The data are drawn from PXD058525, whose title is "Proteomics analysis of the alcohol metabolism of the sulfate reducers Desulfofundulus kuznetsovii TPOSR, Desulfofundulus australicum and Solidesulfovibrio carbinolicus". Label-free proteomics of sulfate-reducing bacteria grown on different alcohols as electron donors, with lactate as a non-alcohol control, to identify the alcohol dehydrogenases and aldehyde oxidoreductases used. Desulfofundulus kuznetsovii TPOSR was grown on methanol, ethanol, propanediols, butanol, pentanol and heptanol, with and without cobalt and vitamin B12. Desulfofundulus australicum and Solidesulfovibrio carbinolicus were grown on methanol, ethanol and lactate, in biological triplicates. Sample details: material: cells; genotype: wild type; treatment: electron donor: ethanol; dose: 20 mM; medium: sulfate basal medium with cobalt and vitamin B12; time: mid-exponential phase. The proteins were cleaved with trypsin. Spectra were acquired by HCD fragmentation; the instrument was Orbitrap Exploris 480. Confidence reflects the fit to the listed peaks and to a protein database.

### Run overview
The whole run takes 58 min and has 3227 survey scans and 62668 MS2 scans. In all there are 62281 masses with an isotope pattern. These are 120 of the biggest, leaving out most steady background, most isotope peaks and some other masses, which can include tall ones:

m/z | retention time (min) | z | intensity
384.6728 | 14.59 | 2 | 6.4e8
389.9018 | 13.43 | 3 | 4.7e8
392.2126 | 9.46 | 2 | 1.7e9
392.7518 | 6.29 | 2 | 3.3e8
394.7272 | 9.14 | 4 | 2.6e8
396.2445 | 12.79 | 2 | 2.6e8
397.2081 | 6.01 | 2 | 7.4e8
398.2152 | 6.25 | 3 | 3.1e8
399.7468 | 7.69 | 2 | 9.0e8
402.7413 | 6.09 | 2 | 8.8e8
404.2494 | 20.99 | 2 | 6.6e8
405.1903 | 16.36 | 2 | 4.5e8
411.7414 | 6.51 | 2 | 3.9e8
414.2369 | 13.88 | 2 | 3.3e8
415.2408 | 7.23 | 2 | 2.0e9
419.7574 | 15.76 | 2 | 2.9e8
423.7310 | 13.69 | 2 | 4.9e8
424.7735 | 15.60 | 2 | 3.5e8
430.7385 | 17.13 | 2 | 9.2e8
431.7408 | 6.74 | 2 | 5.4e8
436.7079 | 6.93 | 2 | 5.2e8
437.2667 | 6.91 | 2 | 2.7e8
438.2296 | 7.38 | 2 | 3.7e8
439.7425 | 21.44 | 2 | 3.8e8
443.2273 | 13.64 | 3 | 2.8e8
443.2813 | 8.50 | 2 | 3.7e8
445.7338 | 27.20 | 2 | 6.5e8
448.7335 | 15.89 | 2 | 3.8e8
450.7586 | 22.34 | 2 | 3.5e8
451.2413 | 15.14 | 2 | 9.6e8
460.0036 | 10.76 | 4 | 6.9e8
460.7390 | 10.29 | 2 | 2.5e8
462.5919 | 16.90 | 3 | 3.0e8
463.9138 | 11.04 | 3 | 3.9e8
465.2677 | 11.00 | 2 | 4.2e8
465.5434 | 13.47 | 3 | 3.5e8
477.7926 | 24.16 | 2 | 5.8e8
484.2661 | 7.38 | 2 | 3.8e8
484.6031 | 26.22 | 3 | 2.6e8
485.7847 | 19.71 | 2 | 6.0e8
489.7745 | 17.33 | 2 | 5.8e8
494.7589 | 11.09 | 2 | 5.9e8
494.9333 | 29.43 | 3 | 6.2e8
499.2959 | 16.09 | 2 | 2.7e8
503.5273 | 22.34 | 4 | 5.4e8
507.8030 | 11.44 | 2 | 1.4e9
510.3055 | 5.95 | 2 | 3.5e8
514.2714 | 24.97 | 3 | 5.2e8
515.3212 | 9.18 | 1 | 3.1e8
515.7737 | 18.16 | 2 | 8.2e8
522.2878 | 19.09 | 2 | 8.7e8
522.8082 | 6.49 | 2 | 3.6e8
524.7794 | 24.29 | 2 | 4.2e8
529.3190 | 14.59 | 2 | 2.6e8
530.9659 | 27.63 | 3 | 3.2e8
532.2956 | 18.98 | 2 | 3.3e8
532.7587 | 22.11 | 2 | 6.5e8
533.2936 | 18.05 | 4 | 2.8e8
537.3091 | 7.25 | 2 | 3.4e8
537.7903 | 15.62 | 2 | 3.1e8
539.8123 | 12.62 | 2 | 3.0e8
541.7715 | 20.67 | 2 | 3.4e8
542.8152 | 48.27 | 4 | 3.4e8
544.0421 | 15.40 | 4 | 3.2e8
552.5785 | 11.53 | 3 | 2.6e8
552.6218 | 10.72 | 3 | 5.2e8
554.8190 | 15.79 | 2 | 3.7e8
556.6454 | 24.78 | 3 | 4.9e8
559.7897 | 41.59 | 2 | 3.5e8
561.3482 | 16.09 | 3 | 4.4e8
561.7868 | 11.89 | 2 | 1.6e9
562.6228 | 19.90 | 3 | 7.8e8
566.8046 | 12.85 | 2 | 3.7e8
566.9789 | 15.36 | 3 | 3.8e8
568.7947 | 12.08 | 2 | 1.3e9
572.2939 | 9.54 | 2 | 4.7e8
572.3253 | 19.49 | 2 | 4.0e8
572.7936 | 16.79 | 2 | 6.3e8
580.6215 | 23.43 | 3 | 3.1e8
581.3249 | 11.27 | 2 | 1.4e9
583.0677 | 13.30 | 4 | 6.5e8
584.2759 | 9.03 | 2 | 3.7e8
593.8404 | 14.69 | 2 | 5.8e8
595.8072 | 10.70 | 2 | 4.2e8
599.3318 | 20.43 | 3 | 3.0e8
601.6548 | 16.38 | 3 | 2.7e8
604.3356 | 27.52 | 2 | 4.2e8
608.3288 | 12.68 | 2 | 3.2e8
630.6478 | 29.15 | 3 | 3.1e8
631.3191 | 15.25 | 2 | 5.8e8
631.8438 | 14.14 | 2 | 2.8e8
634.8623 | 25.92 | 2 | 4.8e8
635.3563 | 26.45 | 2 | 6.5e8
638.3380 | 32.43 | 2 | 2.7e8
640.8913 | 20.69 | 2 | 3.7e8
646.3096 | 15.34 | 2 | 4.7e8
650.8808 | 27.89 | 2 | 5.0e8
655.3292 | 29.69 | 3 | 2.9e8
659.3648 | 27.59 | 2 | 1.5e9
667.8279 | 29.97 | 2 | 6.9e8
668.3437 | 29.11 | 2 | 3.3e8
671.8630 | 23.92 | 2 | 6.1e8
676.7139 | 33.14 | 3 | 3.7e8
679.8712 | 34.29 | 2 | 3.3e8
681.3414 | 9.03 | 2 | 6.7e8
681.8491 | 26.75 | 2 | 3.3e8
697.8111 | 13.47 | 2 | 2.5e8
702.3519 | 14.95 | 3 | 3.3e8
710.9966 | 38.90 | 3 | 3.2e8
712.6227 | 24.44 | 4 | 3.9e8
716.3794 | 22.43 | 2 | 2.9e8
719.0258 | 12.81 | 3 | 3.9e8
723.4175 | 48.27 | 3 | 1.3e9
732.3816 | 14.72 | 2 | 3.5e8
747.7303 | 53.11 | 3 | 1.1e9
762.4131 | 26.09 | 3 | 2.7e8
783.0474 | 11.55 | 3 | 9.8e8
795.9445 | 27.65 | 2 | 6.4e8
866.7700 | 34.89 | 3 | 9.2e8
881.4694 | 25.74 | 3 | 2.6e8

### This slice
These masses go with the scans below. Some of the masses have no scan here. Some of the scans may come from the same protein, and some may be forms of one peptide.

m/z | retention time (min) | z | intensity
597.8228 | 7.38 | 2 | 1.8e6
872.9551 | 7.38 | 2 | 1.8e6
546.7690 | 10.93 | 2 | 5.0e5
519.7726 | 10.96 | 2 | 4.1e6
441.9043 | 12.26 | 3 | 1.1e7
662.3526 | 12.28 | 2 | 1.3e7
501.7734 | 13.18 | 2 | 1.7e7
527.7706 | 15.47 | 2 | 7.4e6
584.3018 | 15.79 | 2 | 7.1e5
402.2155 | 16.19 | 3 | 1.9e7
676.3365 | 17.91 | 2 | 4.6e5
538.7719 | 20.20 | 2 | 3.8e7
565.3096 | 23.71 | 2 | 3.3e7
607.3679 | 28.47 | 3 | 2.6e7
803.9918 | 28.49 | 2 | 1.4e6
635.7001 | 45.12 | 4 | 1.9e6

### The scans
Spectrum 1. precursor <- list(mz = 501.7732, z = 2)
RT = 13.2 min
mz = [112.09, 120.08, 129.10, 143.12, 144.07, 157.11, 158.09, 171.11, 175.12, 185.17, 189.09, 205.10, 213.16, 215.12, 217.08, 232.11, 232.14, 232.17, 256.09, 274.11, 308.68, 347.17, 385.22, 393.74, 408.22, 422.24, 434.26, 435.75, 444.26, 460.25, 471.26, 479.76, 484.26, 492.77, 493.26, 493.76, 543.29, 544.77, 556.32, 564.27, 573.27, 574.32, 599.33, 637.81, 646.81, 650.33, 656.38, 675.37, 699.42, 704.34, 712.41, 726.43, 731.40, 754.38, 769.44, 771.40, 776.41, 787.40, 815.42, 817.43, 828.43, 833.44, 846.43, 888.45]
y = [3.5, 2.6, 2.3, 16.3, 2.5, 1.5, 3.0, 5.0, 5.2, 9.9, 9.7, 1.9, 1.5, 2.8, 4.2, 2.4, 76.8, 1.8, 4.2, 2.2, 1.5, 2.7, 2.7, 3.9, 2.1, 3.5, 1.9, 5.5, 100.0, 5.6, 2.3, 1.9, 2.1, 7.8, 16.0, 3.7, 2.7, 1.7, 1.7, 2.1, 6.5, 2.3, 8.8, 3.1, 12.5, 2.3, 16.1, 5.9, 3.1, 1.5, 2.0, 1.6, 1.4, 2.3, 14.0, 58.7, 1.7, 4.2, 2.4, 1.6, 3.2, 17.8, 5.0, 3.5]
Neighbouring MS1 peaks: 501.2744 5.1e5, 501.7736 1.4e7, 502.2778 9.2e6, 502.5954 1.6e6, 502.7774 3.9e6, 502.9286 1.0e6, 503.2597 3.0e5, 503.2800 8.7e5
Ion assignments:
ion	m/z
immonium R-NH3	112.09
GI-CO internal	143.12
y1-H2O	157.11
y1-NH3	158.09
GI internal	171.11
y1	175.12
a2	189.09
y2-NH3	215.12
b2	217.08
y2	232.14
b3-H2O	256.09
b3	274.11
y5²⁺	308.68
y3	347.17
y7-NH3²⁺	385.22
y7²⁺	393.74
y8-NH3²⁺	435.75
y8²⁺	444.26
y4	460.25
precursor-H2O²⁺	492.77
precursor-NH3²⁺	493.26
b5	543.29
y5-NH3	599.33
b6	656.38
y6-NH3	712.41
b7-NH3	754.38
y7-NH3	769.44
b7	771.40
b8	828.43
Leading candidate: DTGIRLDGR
Est. probability: 99%

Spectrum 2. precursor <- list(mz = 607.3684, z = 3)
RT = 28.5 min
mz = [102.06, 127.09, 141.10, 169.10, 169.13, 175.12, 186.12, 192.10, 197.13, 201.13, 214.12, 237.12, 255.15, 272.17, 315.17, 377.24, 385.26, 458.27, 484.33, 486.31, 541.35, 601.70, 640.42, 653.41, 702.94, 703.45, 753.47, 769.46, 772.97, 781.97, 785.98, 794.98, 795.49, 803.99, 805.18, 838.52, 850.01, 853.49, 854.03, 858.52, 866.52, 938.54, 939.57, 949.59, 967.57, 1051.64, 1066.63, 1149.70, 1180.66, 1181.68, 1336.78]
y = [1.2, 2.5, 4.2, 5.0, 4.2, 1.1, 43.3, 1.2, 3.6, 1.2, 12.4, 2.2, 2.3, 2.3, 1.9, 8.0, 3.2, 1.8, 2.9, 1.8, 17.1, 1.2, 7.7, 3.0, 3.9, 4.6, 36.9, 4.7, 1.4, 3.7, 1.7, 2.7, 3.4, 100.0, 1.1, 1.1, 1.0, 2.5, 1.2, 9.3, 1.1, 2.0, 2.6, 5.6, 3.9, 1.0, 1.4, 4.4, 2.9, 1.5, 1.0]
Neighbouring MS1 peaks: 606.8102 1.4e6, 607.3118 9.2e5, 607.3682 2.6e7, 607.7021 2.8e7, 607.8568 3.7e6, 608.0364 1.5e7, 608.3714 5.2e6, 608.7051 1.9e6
Ion assignments:
ion	m/z
immonium E	102.06
y1	175.12
a2	186.12
VT internal	201.13
b2	214.12
y2-NH3	255.15
y2	272.17
b3	315.17
y3	385.26
TTVR internal	458.27
y4	484.33
y5	541.35
precursor-NH3³⁺	601.70
y6	640.42
y12²⁺	653.41
y13²⁺	702.94
y13²⁺ isotope	703.45
y14²⁺	753.47
y7	769.46
y15-H2O²⁺	794.98
y15-NH3²⁺	795.49
y15²⁺	803.99
b9	938.54
y9	939.57
b10	1051.64
y11	1149.70
b11	1180.66
b13	1336.78
Leading candidate: NVTTVRPIGIEVGVLPR
Est. probability: 99%

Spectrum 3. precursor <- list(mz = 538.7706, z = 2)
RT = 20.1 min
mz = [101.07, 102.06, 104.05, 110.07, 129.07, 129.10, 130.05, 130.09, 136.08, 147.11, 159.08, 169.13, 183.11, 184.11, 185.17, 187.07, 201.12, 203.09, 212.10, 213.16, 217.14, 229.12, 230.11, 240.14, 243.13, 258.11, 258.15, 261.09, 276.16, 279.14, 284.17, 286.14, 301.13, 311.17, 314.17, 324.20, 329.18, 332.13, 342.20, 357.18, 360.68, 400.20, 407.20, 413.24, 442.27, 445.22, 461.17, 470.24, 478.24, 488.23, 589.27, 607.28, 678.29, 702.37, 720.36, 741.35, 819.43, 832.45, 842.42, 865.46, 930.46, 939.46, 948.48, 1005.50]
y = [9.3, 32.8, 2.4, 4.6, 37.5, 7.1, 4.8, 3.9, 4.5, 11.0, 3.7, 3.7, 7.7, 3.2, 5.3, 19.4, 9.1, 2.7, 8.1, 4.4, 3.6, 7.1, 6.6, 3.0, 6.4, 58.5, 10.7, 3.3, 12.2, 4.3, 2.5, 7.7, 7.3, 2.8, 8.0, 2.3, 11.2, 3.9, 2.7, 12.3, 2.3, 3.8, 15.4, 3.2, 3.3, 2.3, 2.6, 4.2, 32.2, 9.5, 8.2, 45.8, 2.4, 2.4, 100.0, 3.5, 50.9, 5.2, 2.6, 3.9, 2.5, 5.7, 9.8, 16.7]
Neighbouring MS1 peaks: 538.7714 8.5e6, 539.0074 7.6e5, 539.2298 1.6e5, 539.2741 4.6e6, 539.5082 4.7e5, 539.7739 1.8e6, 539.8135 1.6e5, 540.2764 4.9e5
Ion assignments:
ion	m/z
a2	101.07
immonium E	102.06
immonium M	104.05
b2	129.07
y1-H2O	129.10
y1-NH3	130.09
y1	147.11
GE-CO internal	159.08
VL-CO internal	185.17
GE internal	187.07
EV-CO internal	201.12
AM internal	203.09
VL internal	213.16
EV internal	229.12
a3	230.11
LE internal	243.13
b3	258.11
y2-H2O	258.15
ME internal	261.09
y2	276.16
GEV internal	286.14
LEA internal	314.17
EVL-H2O internal	324.20
a4	329.18
EAM internal	332.13
EVL internal	342.20
b4	357.18
y6²⁺	360.68
y3	407.20
VLEA internal	413.24
EAME internal	461.17
y4	478.24
y5-H2O	589.27
y5	607.28
y6	720.36
y7	819.43
y8-H2O	930.46
y8	948.48
y9	1005.50
Leading candidate: AGEVLEAMEK
Est. probability: 99%

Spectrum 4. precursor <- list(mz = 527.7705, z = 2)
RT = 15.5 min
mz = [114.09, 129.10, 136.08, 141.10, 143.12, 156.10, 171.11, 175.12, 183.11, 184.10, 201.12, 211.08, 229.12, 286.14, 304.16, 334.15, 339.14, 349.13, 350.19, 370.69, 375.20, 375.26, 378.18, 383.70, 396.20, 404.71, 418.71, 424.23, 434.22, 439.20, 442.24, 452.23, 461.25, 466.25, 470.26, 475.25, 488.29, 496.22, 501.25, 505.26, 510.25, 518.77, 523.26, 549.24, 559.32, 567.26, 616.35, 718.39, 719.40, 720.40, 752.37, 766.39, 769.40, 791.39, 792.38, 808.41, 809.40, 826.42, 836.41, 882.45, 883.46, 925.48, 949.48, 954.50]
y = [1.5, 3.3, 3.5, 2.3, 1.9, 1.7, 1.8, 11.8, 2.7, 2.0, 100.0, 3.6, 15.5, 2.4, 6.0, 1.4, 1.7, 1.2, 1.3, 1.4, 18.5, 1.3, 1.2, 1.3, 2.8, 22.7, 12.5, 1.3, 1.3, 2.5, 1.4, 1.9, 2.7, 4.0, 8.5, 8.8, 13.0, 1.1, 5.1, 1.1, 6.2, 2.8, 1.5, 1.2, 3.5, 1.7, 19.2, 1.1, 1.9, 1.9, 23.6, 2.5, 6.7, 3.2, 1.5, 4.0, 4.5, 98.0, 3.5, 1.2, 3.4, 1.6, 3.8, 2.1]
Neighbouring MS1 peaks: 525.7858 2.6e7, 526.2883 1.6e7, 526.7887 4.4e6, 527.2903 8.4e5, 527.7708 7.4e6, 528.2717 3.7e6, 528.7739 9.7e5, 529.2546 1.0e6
Ion assignments:
ion	m/z
IG-CO internal	143.12
IG internal	171.11
y1	175.12
a2	201.12
GH(ox) internal	211.08
b2	229.12
b3	286.14
y2	304.16
GH(ox)GA internal	339.14
y3	375.20
y8-H2O²⁺	404.71
b4	439.20
y9-H2O²⁺	461.25
y9²⁺	470.26
y4	488.29
b5	496.22
precursor-H2O²⁺	518.77
b6-H2O	549.24
y5	559.32
b6	567.26
y6	616.35
y7-NH3	752.37
y7	769.40
y8-H2O	808.41
y8-NH3	809.40
y8	826.42
Leading candidate: DIGH(ox)GALAER
Est. probability: 90%

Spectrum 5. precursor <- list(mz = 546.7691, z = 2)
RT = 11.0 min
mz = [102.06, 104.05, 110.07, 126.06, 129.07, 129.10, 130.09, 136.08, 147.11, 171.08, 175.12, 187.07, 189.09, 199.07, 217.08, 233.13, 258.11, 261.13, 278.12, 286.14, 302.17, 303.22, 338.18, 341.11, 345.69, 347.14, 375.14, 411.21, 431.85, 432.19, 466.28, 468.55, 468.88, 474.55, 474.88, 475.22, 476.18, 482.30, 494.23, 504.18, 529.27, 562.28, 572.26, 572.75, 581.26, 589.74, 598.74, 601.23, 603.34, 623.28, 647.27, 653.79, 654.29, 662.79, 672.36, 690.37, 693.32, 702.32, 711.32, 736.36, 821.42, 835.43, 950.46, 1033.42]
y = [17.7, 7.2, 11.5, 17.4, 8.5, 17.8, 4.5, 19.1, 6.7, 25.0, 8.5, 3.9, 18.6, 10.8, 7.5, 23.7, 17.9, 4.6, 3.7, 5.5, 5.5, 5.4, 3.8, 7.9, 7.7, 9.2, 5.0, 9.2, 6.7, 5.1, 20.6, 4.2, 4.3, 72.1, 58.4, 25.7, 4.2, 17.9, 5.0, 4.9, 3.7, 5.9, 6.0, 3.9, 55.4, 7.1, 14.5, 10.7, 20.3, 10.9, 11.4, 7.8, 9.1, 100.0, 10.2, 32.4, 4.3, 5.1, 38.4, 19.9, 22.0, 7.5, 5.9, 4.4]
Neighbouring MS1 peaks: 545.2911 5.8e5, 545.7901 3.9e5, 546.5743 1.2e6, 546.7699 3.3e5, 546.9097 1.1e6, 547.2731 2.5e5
Relative to scan 3, the neutral mass is about 16.00 Da heavier. Recurring here: that scan's b2, b3 and y1. Shifted by that mass: scan 3's y4 to 494.23, y5 to 623.28, y6 to 736.36, y7 to 835.43.
Ion assignments:
ion	m/z
immonium E	102.06
immonium M	104.05
b2	129.07
y1-H2O	129.10
y1-NH3	130.09
y1	147.11
b3	258.11
y4	494.23
y5	623.28
y6-CH4SO	672.36
y6	736.36
y7	835.43
Leading candidate: AGEVLEAM(ox)EK
Est. probability: 90%

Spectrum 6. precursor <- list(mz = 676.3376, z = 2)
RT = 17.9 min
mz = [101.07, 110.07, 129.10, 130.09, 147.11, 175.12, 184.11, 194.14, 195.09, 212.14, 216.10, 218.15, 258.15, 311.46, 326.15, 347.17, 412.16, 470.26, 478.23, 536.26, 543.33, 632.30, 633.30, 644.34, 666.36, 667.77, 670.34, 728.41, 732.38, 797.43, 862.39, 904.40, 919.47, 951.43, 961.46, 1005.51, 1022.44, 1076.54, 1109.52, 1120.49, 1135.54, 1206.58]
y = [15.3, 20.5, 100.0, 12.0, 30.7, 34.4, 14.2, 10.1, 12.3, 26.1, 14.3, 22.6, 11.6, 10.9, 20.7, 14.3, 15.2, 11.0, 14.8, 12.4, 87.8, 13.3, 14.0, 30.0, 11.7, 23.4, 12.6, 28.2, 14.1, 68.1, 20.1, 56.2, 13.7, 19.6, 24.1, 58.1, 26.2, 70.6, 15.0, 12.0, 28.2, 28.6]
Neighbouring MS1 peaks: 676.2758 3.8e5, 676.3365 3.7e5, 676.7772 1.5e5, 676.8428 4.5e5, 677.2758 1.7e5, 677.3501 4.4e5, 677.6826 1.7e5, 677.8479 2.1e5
Relative to scan 3, the neutral mass is about 275.13 Da heavier. The peaks in common include scan 3's y1, y4 and y9. Moved by the same mass: scan 3's b4 to 632.30 (b6 here).
Ion assignments:
ion	m/z
y1-H2O	129.10
y1-NH3	130.09
y1	147.11
b2-CH4SO	212.14
y2-H2O	258.15
b3	347.17
y4	478.23
b6	632.30
precursor-CH4SO²⁺	644.34
y9	1005.51
y10	1076.54
Leading candidate: M(ox)KAGEVLEAMEK
Est. probability: 90%

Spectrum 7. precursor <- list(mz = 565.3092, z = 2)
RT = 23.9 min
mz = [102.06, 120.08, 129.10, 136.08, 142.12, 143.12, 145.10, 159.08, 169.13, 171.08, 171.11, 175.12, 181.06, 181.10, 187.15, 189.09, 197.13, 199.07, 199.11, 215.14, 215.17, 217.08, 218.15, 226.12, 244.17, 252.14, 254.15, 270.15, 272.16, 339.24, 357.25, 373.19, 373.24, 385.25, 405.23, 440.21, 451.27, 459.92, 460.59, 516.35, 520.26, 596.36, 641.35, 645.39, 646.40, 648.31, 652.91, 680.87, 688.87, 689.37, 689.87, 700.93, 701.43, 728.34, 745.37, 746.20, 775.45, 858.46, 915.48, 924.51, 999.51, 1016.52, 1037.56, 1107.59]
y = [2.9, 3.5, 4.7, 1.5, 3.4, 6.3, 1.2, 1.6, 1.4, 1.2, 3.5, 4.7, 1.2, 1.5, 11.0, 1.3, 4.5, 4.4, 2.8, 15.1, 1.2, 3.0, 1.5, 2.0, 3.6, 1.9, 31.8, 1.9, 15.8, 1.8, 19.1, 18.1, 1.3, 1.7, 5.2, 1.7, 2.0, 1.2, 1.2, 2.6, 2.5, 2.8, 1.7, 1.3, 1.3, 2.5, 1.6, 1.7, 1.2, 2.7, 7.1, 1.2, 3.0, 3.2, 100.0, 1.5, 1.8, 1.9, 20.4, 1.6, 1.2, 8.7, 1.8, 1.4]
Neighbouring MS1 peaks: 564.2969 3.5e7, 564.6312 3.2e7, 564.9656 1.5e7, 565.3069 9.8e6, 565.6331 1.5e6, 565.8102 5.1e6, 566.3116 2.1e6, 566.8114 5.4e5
Ion assignments:
ion	m/z
GI-CO internal	143.12
TG internal	159.08
GI internal	171.11
y1	175.12
a2	187.15
b2-H2O	197.13
b2	215.14
PQ internal	226.12
a3	244.17
b3-H2O	254.15
b3	272.16
a4	357.25
y6²⁺	373.19
b4	385.25
y3	405.23
PQDV internal	440.21
y4	520.26
y5	648.31
y6-NH3	728.34
y6	745.37
y7	858.46
y8	915.48
y9-NH3	999.51
y9	1016.52
Leading candidate: ITGIPQDVMR
Est. probability: 99%

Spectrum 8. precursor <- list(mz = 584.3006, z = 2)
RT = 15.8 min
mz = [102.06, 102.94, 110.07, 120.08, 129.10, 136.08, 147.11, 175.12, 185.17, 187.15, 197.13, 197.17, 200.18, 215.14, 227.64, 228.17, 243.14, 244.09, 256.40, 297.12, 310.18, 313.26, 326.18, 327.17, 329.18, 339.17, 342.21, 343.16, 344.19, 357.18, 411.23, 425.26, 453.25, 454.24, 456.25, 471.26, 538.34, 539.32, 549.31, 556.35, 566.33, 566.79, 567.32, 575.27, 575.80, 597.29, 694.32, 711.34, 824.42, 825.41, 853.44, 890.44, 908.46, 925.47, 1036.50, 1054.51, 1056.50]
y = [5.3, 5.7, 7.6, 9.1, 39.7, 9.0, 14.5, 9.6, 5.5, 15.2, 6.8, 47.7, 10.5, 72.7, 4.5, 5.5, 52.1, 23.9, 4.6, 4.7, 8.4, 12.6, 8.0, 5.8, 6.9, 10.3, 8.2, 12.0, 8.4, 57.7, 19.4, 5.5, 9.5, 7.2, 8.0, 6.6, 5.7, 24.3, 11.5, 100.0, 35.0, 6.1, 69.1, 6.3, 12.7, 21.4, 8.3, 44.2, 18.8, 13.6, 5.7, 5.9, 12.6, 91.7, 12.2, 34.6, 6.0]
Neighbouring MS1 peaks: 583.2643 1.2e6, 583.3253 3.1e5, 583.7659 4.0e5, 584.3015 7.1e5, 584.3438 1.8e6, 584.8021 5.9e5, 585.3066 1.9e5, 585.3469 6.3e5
Ion assignments:
ion	m/z
immonium E	102.06
y1-H2O	129.10
immonium Y	136.08
y1	147.11
a2	215.14
b2	243.14
y2	310.18
b3-H2O	326.18
TLN internal	329.18
b3	344.19
y3	411.23
y8-H2O²⁺	454.24
y5	597.29
y6	711.34
y7	824.42
y8	925.47
y9-H2O	1036.50
y9	1054.51
Leading candidate: IETLNGETYK
Est. probability: 99%

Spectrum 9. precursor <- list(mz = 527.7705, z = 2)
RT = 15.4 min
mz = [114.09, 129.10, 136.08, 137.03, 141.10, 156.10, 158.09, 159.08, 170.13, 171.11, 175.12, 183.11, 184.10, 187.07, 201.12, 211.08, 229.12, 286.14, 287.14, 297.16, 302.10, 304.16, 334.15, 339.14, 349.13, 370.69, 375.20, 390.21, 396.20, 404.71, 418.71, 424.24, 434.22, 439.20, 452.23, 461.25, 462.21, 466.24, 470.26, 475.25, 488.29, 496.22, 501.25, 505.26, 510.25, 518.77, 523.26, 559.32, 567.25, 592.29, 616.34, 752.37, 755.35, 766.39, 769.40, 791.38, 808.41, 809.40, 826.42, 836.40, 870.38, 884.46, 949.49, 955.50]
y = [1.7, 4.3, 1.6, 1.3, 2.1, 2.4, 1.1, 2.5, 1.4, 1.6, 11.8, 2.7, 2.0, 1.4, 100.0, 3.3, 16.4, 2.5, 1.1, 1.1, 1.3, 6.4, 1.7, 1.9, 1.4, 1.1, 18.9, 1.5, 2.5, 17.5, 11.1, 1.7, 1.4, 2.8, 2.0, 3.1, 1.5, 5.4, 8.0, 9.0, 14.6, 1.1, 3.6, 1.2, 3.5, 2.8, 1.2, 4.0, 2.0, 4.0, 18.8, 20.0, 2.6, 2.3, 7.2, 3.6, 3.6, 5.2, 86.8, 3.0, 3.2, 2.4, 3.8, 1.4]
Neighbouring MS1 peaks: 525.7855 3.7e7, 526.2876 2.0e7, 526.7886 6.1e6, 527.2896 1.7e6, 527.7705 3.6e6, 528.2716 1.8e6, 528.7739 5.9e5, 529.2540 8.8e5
The same precursor as scan 4 and at about the same time. Shared peaks include that scan's y2, y3, y4, y5, y6, y7, y8 and y9²⁺.
Ion assignments:
ion	m/z
y1-NH3	158.09
IG internal	171.11
y1	175.12
a2	201.12
GH(ox) internal	211.08
b2	229.12
b3	286.14
y2-NH3	287.14
y2	304.16
GH(ox)GA internal	339.14
y3	375.20
y8-H2O²⁺	404.71
b4	439.20
y9-H2O²⁺	461.25
y9²⁺	470.26
y4	488.29
b5	496.22
precursor-H2O²⁺	518.77
y5	559.32
b6	567.25
y6	616.34
y7-NH3	752.37
y7	769.40
y8-H2O	808.41
y8-NH3	809.40
y8	826.42
Leading candidate: DIGH(ox)GALAER
Est. probability: 90%

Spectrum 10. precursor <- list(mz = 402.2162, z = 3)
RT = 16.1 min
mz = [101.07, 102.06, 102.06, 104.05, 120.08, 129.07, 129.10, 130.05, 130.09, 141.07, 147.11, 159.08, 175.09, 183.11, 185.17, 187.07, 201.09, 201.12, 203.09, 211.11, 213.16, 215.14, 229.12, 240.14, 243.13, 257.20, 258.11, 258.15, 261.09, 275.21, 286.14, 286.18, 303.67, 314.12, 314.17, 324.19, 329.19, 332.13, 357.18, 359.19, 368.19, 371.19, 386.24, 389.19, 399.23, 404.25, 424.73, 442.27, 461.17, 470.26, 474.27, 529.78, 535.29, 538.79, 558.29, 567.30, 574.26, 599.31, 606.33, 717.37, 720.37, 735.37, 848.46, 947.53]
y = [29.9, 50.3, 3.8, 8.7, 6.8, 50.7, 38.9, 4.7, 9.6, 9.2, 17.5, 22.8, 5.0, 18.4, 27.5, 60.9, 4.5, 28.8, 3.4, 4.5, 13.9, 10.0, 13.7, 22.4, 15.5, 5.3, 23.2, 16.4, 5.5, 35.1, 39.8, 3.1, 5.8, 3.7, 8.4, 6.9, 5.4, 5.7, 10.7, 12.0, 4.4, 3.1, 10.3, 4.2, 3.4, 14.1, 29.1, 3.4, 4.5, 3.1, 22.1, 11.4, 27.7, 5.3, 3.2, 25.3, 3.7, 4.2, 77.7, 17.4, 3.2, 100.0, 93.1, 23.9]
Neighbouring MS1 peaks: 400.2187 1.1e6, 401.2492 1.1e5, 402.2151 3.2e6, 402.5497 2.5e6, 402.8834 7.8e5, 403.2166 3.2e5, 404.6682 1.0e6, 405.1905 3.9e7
Against scan 3, this peptide measures about 128.10 Da heavier. Shared peaks include that scan's b2, b3, b4 and y1. Moved by the same mass: scan 3's y2 to 404.25 (y3 here), y3 to 535.29 (y4 here), y4 to 606.33 (y5 here), y5 to 735.37 (y6 here), y6 to 848.46 (y7 here).
Ion assignments:
ion	m/z
a2	101.07
immonium E	102.06
immonium M	104.05
b2	129.07
y1-H2O	129.10
y1-NH3	130.09
y1	147.11
GE-CO internal	159.08
AM-CO internal	175.09
VL-CO internal	185.17
GE internal	187.07
EA internal	201.09
EV-CO internal	201.12
AM internal	203.09
EV-H2O internal	211.11
VL internal	213.16
LE-CO internal	215.14
EV internal	229.12
EK-H2O internal	240.14
LE internal	243.13
y2-H2O	257.20
b3	258.11
EK internal	258.15
ME internal	261.09
y2	275.21
GEV internal	286.14
y5²⁺	303.67
LEA internal	314.17
EAM internal	332.13
b4	357.18
y6-H2O²⁺	359.19
y6²⁺	368.19
y3-H2O	386.24
MEK internal	389.19
GEVL internal	399.23
y3	404.25
y7²⁺	424.73
a5	442.27
EAME internal	461.17
b5	470.26
y8²⁺	474.27
y9-H2O²⁺	529.78
y4	535.29
y9²⁺	538.79
y10-H2O²⁺	558.29
y10²⁺	567.30
b6	599.31
y5	606.33
y6-H2O	717.37
y6	735.37
y7	848.46
y8	947.53
Leading candidate: AGEVLEAMEKK
Est. probability: 99%

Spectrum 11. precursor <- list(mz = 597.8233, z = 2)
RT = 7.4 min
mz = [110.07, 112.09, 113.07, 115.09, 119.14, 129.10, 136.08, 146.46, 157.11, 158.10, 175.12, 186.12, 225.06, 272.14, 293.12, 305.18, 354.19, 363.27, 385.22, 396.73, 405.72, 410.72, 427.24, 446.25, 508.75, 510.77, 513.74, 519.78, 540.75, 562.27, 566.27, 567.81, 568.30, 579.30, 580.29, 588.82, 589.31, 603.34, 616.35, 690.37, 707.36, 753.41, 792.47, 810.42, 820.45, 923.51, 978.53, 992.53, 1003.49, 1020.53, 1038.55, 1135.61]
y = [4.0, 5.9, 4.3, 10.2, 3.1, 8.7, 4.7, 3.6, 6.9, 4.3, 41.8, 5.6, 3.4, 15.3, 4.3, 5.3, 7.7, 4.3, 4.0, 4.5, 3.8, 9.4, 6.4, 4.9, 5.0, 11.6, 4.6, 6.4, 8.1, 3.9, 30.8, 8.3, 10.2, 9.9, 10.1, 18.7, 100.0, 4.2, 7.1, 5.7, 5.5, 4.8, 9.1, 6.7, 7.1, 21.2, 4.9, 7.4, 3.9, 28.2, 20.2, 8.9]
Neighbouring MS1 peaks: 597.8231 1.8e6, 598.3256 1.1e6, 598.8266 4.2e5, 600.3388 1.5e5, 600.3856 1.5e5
Relative to scan 4, the neutral mass is about 140.11 Da heavier. Shared peaks include scan 4's y1 and y6. Moved by the same mass: that scan's b4 to 579.30 (b5 here), b6 to 707.36 (b7 here).
Ion assignments:
ion	m/z
immonium H	110.07
immonium R-NH3	112.09
y1-H2O	157.11
y1-NH3	158.10
y1	175.12
b2	272.14
b7²⁺	354.19
b3	385.22
y8²⁺	405.72
b8²⁺	410.72
b9²⁺	446.25
b10²⁺	510.77
y10²⁺	519.78
b5-NH3	562.27
b5	579.30
precursor-H2O²⁺	588.82
precursor-NH3²⁺	589.31
y6	616.35
b7	707.36
y7	753.41
y8	810.42
b8	820.45
y9	923.51
a10	992.53
b10-NH3	1003.49
b10	1020.53
y10	1038.55
Leading candidate: RDIGHGALAER
Est. probability: 99%

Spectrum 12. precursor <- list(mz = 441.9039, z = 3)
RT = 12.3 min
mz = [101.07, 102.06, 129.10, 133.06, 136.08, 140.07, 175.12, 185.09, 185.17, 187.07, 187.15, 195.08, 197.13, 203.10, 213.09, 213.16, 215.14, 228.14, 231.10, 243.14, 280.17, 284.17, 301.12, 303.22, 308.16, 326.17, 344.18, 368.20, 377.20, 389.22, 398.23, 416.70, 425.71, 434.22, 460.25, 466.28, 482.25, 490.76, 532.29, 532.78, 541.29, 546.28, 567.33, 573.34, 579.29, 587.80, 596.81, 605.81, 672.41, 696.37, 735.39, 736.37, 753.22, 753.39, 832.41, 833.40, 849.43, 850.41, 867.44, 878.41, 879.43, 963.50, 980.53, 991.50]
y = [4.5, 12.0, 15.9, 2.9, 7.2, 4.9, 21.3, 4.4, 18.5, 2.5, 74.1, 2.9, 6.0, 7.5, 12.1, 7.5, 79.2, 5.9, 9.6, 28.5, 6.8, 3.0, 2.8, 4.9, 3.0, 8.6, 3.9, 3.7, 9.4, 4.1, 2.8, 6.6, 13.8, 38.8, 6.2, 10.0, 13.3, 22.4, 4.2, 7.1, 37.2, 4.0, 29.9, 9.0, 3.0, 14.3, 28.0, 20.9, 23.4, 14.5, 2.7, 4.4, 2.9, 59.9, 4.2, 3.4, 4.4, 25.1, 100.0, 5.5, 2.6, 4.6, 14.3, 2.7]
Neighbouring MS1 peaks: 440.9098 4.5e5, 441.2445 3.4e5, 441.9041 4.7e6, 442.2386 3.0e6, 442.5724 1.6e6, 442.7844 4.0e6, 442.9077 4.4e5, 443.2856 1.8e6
Against scan 8, this peptide measures about 156.10 Da heavier. Shared peaks include scan 8's b2 and b3. Shifted by that mass: scan 8's y1 to 303.22 (y2 here), y2 to 466.28 (y3 here), y3 to 567.33 (y4 here), y5 to 753.39 (y6 here), y6 to 867.44 (y7 here).
Ion assignments:
ion	m/z
immonium E	102.06
immonium Y	136.08
y1	175.12
GE internal	187.07
ET-CO internal	203.10
ET-H2O internal	213.09
a2	215.14
LN internal	228.14
ET internal	231.10
b2	243.14
y4²⁺	284.17
NGE internal	301.12
y2	303.22
b3-H2O	326.17
b3	344.18
y6-H2O²⁺	368.20
y6²⁺	377.20
y7-NH3²⁺	425.71
y7²⁺	434.22
y3	466.28
y8-NH3²⁺	482.25
y8²⁺	490.76
y9-H2O²⁺	532.29
y9-NH3²⁺	532.78
y9²⁺	541.29
y4	567.33
y10-H2O²⁺	596.81
y10²⁺	605.81
y5	696.37
y6-H2O	735.39
y6-NH3	736.37
y6	753.39
y7-H2O	849.43
y7-NH3	850.41
y7	867.44
y8-NH3	963.50
y8	980.53
Leading candidate: IETLNGETYKR
Est. probability: 99%

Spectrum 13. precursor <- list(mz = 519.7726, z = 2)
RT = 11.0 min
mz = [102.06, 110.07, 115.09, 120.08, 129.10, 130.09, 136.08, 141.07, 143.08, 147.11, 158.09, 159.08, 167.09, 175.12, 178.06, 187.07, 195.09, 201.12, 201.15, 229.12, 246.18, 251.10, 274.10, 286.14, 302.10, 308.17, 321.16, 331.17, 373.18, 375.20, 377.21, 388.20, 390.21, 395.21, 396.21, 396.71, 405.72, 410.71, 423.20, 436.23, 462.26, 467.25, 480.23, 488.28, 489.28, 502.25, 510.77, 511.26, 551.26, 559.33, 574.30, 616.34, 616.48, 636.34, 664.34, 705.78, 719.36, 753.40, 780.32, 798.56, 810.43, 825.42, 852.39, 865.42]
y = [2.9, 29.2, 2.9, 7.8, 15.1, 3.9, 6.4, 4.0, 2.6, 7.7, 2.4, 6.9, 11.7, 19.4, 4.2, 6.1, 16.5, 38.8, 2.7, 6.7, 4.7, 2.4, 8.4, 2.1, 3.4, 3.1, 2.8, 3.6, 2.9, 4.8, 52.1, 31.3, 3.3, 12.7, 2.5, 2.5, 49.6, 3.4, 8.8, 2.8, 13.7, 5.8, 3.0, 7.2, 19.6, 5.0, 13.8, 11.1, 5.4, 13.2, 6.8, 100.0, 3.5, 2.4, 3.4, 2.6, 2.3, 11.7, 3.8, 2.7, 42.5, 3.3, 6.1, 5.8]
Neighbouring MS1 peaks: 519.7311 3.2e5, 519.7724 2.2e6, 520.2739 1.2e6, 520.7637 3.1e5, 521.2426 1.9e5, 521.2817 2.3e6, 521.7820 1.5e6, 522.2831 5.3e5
Against scan 4, this peptide measures about 16.00 Da lighter. Shared peaks include that scan's b2, b3, y1, y3, y4, y5 and y6. Shifted by that mass, divided by the ion's charge: that scan's b4 to 423.20, b6 to 551.26, y7 to 753.40, y8 to 810.43, y9²⁺ to 462.26.
Ion assignments:
ion	m/z
immonium E	102.06
immonium H	110.07
y1-NH3	158.09
GH-CO internal	167.09
y1	175.12
GH internal	195.09
a2	201.12
b2	229.12
b3	286.14
IGH internal	308.17
y3	375.20
y7²⁺	377.21
a4	395.21
y8-H2O²⁺	396.71
y8²⁺	405.72
b4	423.20
y9²⁺	462.26
y4	488.28
precursor-H2O²⁺	510.77
precursor-NH3²⁺	511.26
b6	551.26
y5	559.33
y6	616.34
b7	664.34
y7	753.40
y8	810.43
Leading candidate: DIGHGALAER
Est. probability: 99%

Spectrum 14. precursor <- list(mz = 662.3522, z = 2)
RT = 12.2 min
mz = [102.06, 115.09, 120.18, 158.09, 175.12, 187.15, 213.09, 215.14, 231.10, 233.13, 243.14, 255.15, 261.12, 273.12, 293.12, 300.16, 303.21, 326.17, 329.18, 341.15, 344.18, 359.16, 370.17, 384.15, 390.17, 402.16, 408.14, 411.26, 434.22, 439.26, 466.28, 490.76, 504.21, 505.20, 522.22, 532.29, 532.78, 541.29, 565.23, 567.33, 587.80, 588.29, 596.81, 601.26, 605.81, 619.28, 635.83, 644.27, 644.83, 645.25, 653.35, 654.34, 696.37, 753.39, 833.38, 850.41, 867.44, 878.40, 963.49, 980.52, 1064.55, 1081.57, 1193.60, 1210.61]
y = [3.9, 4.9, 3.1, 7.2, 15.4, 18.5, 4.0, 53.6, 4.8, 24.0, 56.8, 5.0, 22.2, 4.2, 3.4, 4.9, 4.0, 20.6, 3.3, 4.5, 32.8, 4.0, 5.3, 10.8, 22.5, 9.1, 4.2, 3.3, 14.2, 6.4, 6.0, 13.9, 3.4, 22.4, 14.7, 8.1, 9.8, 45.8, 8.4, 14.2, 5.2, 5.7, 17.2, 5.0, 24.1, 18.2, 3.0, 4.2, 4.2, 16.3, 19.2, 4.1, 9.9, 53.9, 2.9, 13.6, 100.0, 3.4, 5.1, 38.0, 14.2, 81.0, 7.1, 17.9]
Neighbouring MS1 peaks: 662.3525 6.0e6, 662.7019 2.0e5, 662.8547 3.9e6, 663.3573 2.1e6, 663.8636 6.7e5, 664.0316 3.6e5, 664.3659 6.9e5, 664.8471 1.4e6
The same neutral mass as scan 12, at another charge and at about the same time. The peaks in common include that scan's y5, y6, y7, y7²⁺, y8, y8²⁺, y9²⁺ and y10²⁺.
Ion assignments:
ion	m/z
immonium E	102.06
y1-NH3	158.09
y1	175.12
ET-H2O internal	213.09
a2	215.14
ET internal	231.10
b2	243.14
y2	303.21
b3-H2O	326.17
TLN internal	329.18
b3	344.18
NGET internal	402.16
y7²⁺	434.22
b4-H2O	439.26
y3	466.28
y8²⁺	490.76
y9-H2O²⁺	532.29
y9-NH3²⁺	532.78
y9²⁺	541.29
y4	567.33
y10-H2O²⁺	596.81
y10²⁺	605.81
precursor-H2O²⁺	653.35
y5	696.37
y6	753.39
y7-NH3	850.41
y7	867.44
y8-NH3	963.49
y8	980.52
y9-NH3	1064.55
y9	1081.57
y10-NH3	1193.60
y10	1210.61
Leading candidate: IETLNGETYKR
Est. probability: 99%

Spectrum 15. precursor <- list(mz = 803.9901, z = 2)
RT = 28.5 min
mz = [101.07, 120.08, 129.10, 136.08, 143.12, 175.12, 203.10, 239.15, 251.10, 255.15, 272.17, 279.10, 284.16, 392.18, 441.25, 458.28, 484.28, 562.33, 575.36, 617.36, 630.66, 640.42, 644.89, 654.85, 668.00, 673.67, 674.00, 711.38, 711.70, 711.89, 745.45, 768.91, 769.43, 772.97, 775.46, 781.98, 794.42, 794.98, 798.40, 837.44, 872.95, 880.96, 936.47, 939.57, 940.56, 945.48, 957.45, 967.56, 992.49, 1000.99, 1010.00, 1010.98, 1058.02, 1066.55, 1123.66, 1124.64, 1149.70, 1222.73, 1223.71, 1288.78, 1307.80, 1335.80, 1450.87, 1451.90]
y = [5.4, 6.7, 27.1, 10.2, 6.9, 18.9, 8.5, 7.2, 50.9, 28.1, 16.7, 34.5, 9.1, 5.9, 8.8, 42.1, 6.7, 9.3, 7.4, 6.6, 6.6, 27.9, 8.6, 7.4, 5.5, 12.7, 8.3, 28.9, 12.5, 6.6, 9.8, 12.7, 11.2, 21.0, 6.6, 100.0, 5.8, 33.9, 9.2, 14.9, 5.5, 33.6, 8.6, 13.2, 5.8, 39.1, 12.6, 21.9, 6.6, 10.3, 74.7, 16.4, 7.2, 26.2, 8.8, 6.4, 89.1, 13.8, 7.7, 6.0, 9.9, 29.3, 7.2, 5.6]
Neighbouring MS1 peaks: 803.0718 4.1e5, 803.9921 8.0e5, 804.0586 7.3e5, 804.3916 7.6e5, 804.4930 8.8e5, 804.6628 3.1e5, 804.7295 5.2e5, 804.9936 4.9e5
Against scan 2, the neutral mass is about 213.12 Da lighter. The two peak together, so the shorter may have broken off the longer in the ion source. Recurring here: that scan's y1, y2, y6, y9 and y11. Shifted by that mass: that scan's b11 to 967.56 (b9 here), b13 to 1123.66 (b11 here).
Ion assignments:
ion	m/z
y1	175.12
b2	203.10
y2-NH3	255.15
y2	272.17
b3-H2O	284.16
b4-NH3	441.25
b4	458.28
b9²⁺	484.28
b11²⁺	562.33
y11²⁺	575.36
y6	640.42
y12-NH3²⁺	644.89
precursor-H2O²⁺	794.98
y9	939.57
b9	967.56
b11	1123.66
y11	1149.70
b12	1222.73
y12-NH3	1288.78
a13	1307.80
b13	1335.80
Leading candidate: TTVRPIGIEVGVLPR
Est. probability: 99%

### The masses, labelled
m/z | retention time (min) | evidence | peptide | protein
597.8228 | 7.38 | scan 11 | RDIGHGALAER | pnp
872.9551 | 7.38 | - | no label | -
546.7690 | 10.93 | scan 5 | AGEVLEAM(ox)EK | pnp
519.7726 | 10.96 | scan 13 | DIGHGALAER | pnp
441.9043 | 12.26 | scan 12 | IETLNGETYKR | pnp
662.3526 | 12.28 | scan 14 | IETLNGETYKR | pnp
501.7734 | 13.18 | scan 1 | DTGIRLDGR | pnp
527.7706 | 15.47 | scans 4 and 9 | DIGH(ox)GALAER | pnp
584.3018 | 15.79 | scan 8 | IETLNGETYK | pnp
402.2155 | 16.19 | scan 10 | AGEVLEAMEKK | pnp
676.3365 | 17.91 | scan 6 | M(ox)KAGEVLEAMEK | pnp
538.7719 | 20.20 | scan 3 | AGEVLEAMEK | pnp
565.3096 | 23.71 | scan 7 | ITGIPQDVMR | pnp
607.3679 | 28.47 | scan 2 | NVTTVRPIGIEVGVLPR | pnp
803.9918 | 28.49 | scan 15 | TTVRPIGIEVGVLPR | pnp
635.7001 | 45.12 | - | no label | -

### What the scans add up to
- Scans 1, 2, 3, 4, 5, 6, 7, 8, 9, 10, 11, 12, 13, 14 and 15: 11 peptides of Polyribonucleotide nucleotidyltransferase (pnp, A0A4V0YQN0, Solidesulfovibrio carbinolicus). These scans cover residues 297-309, 317-342, 371-381, 405-415 and 517-526 of its 749 residues.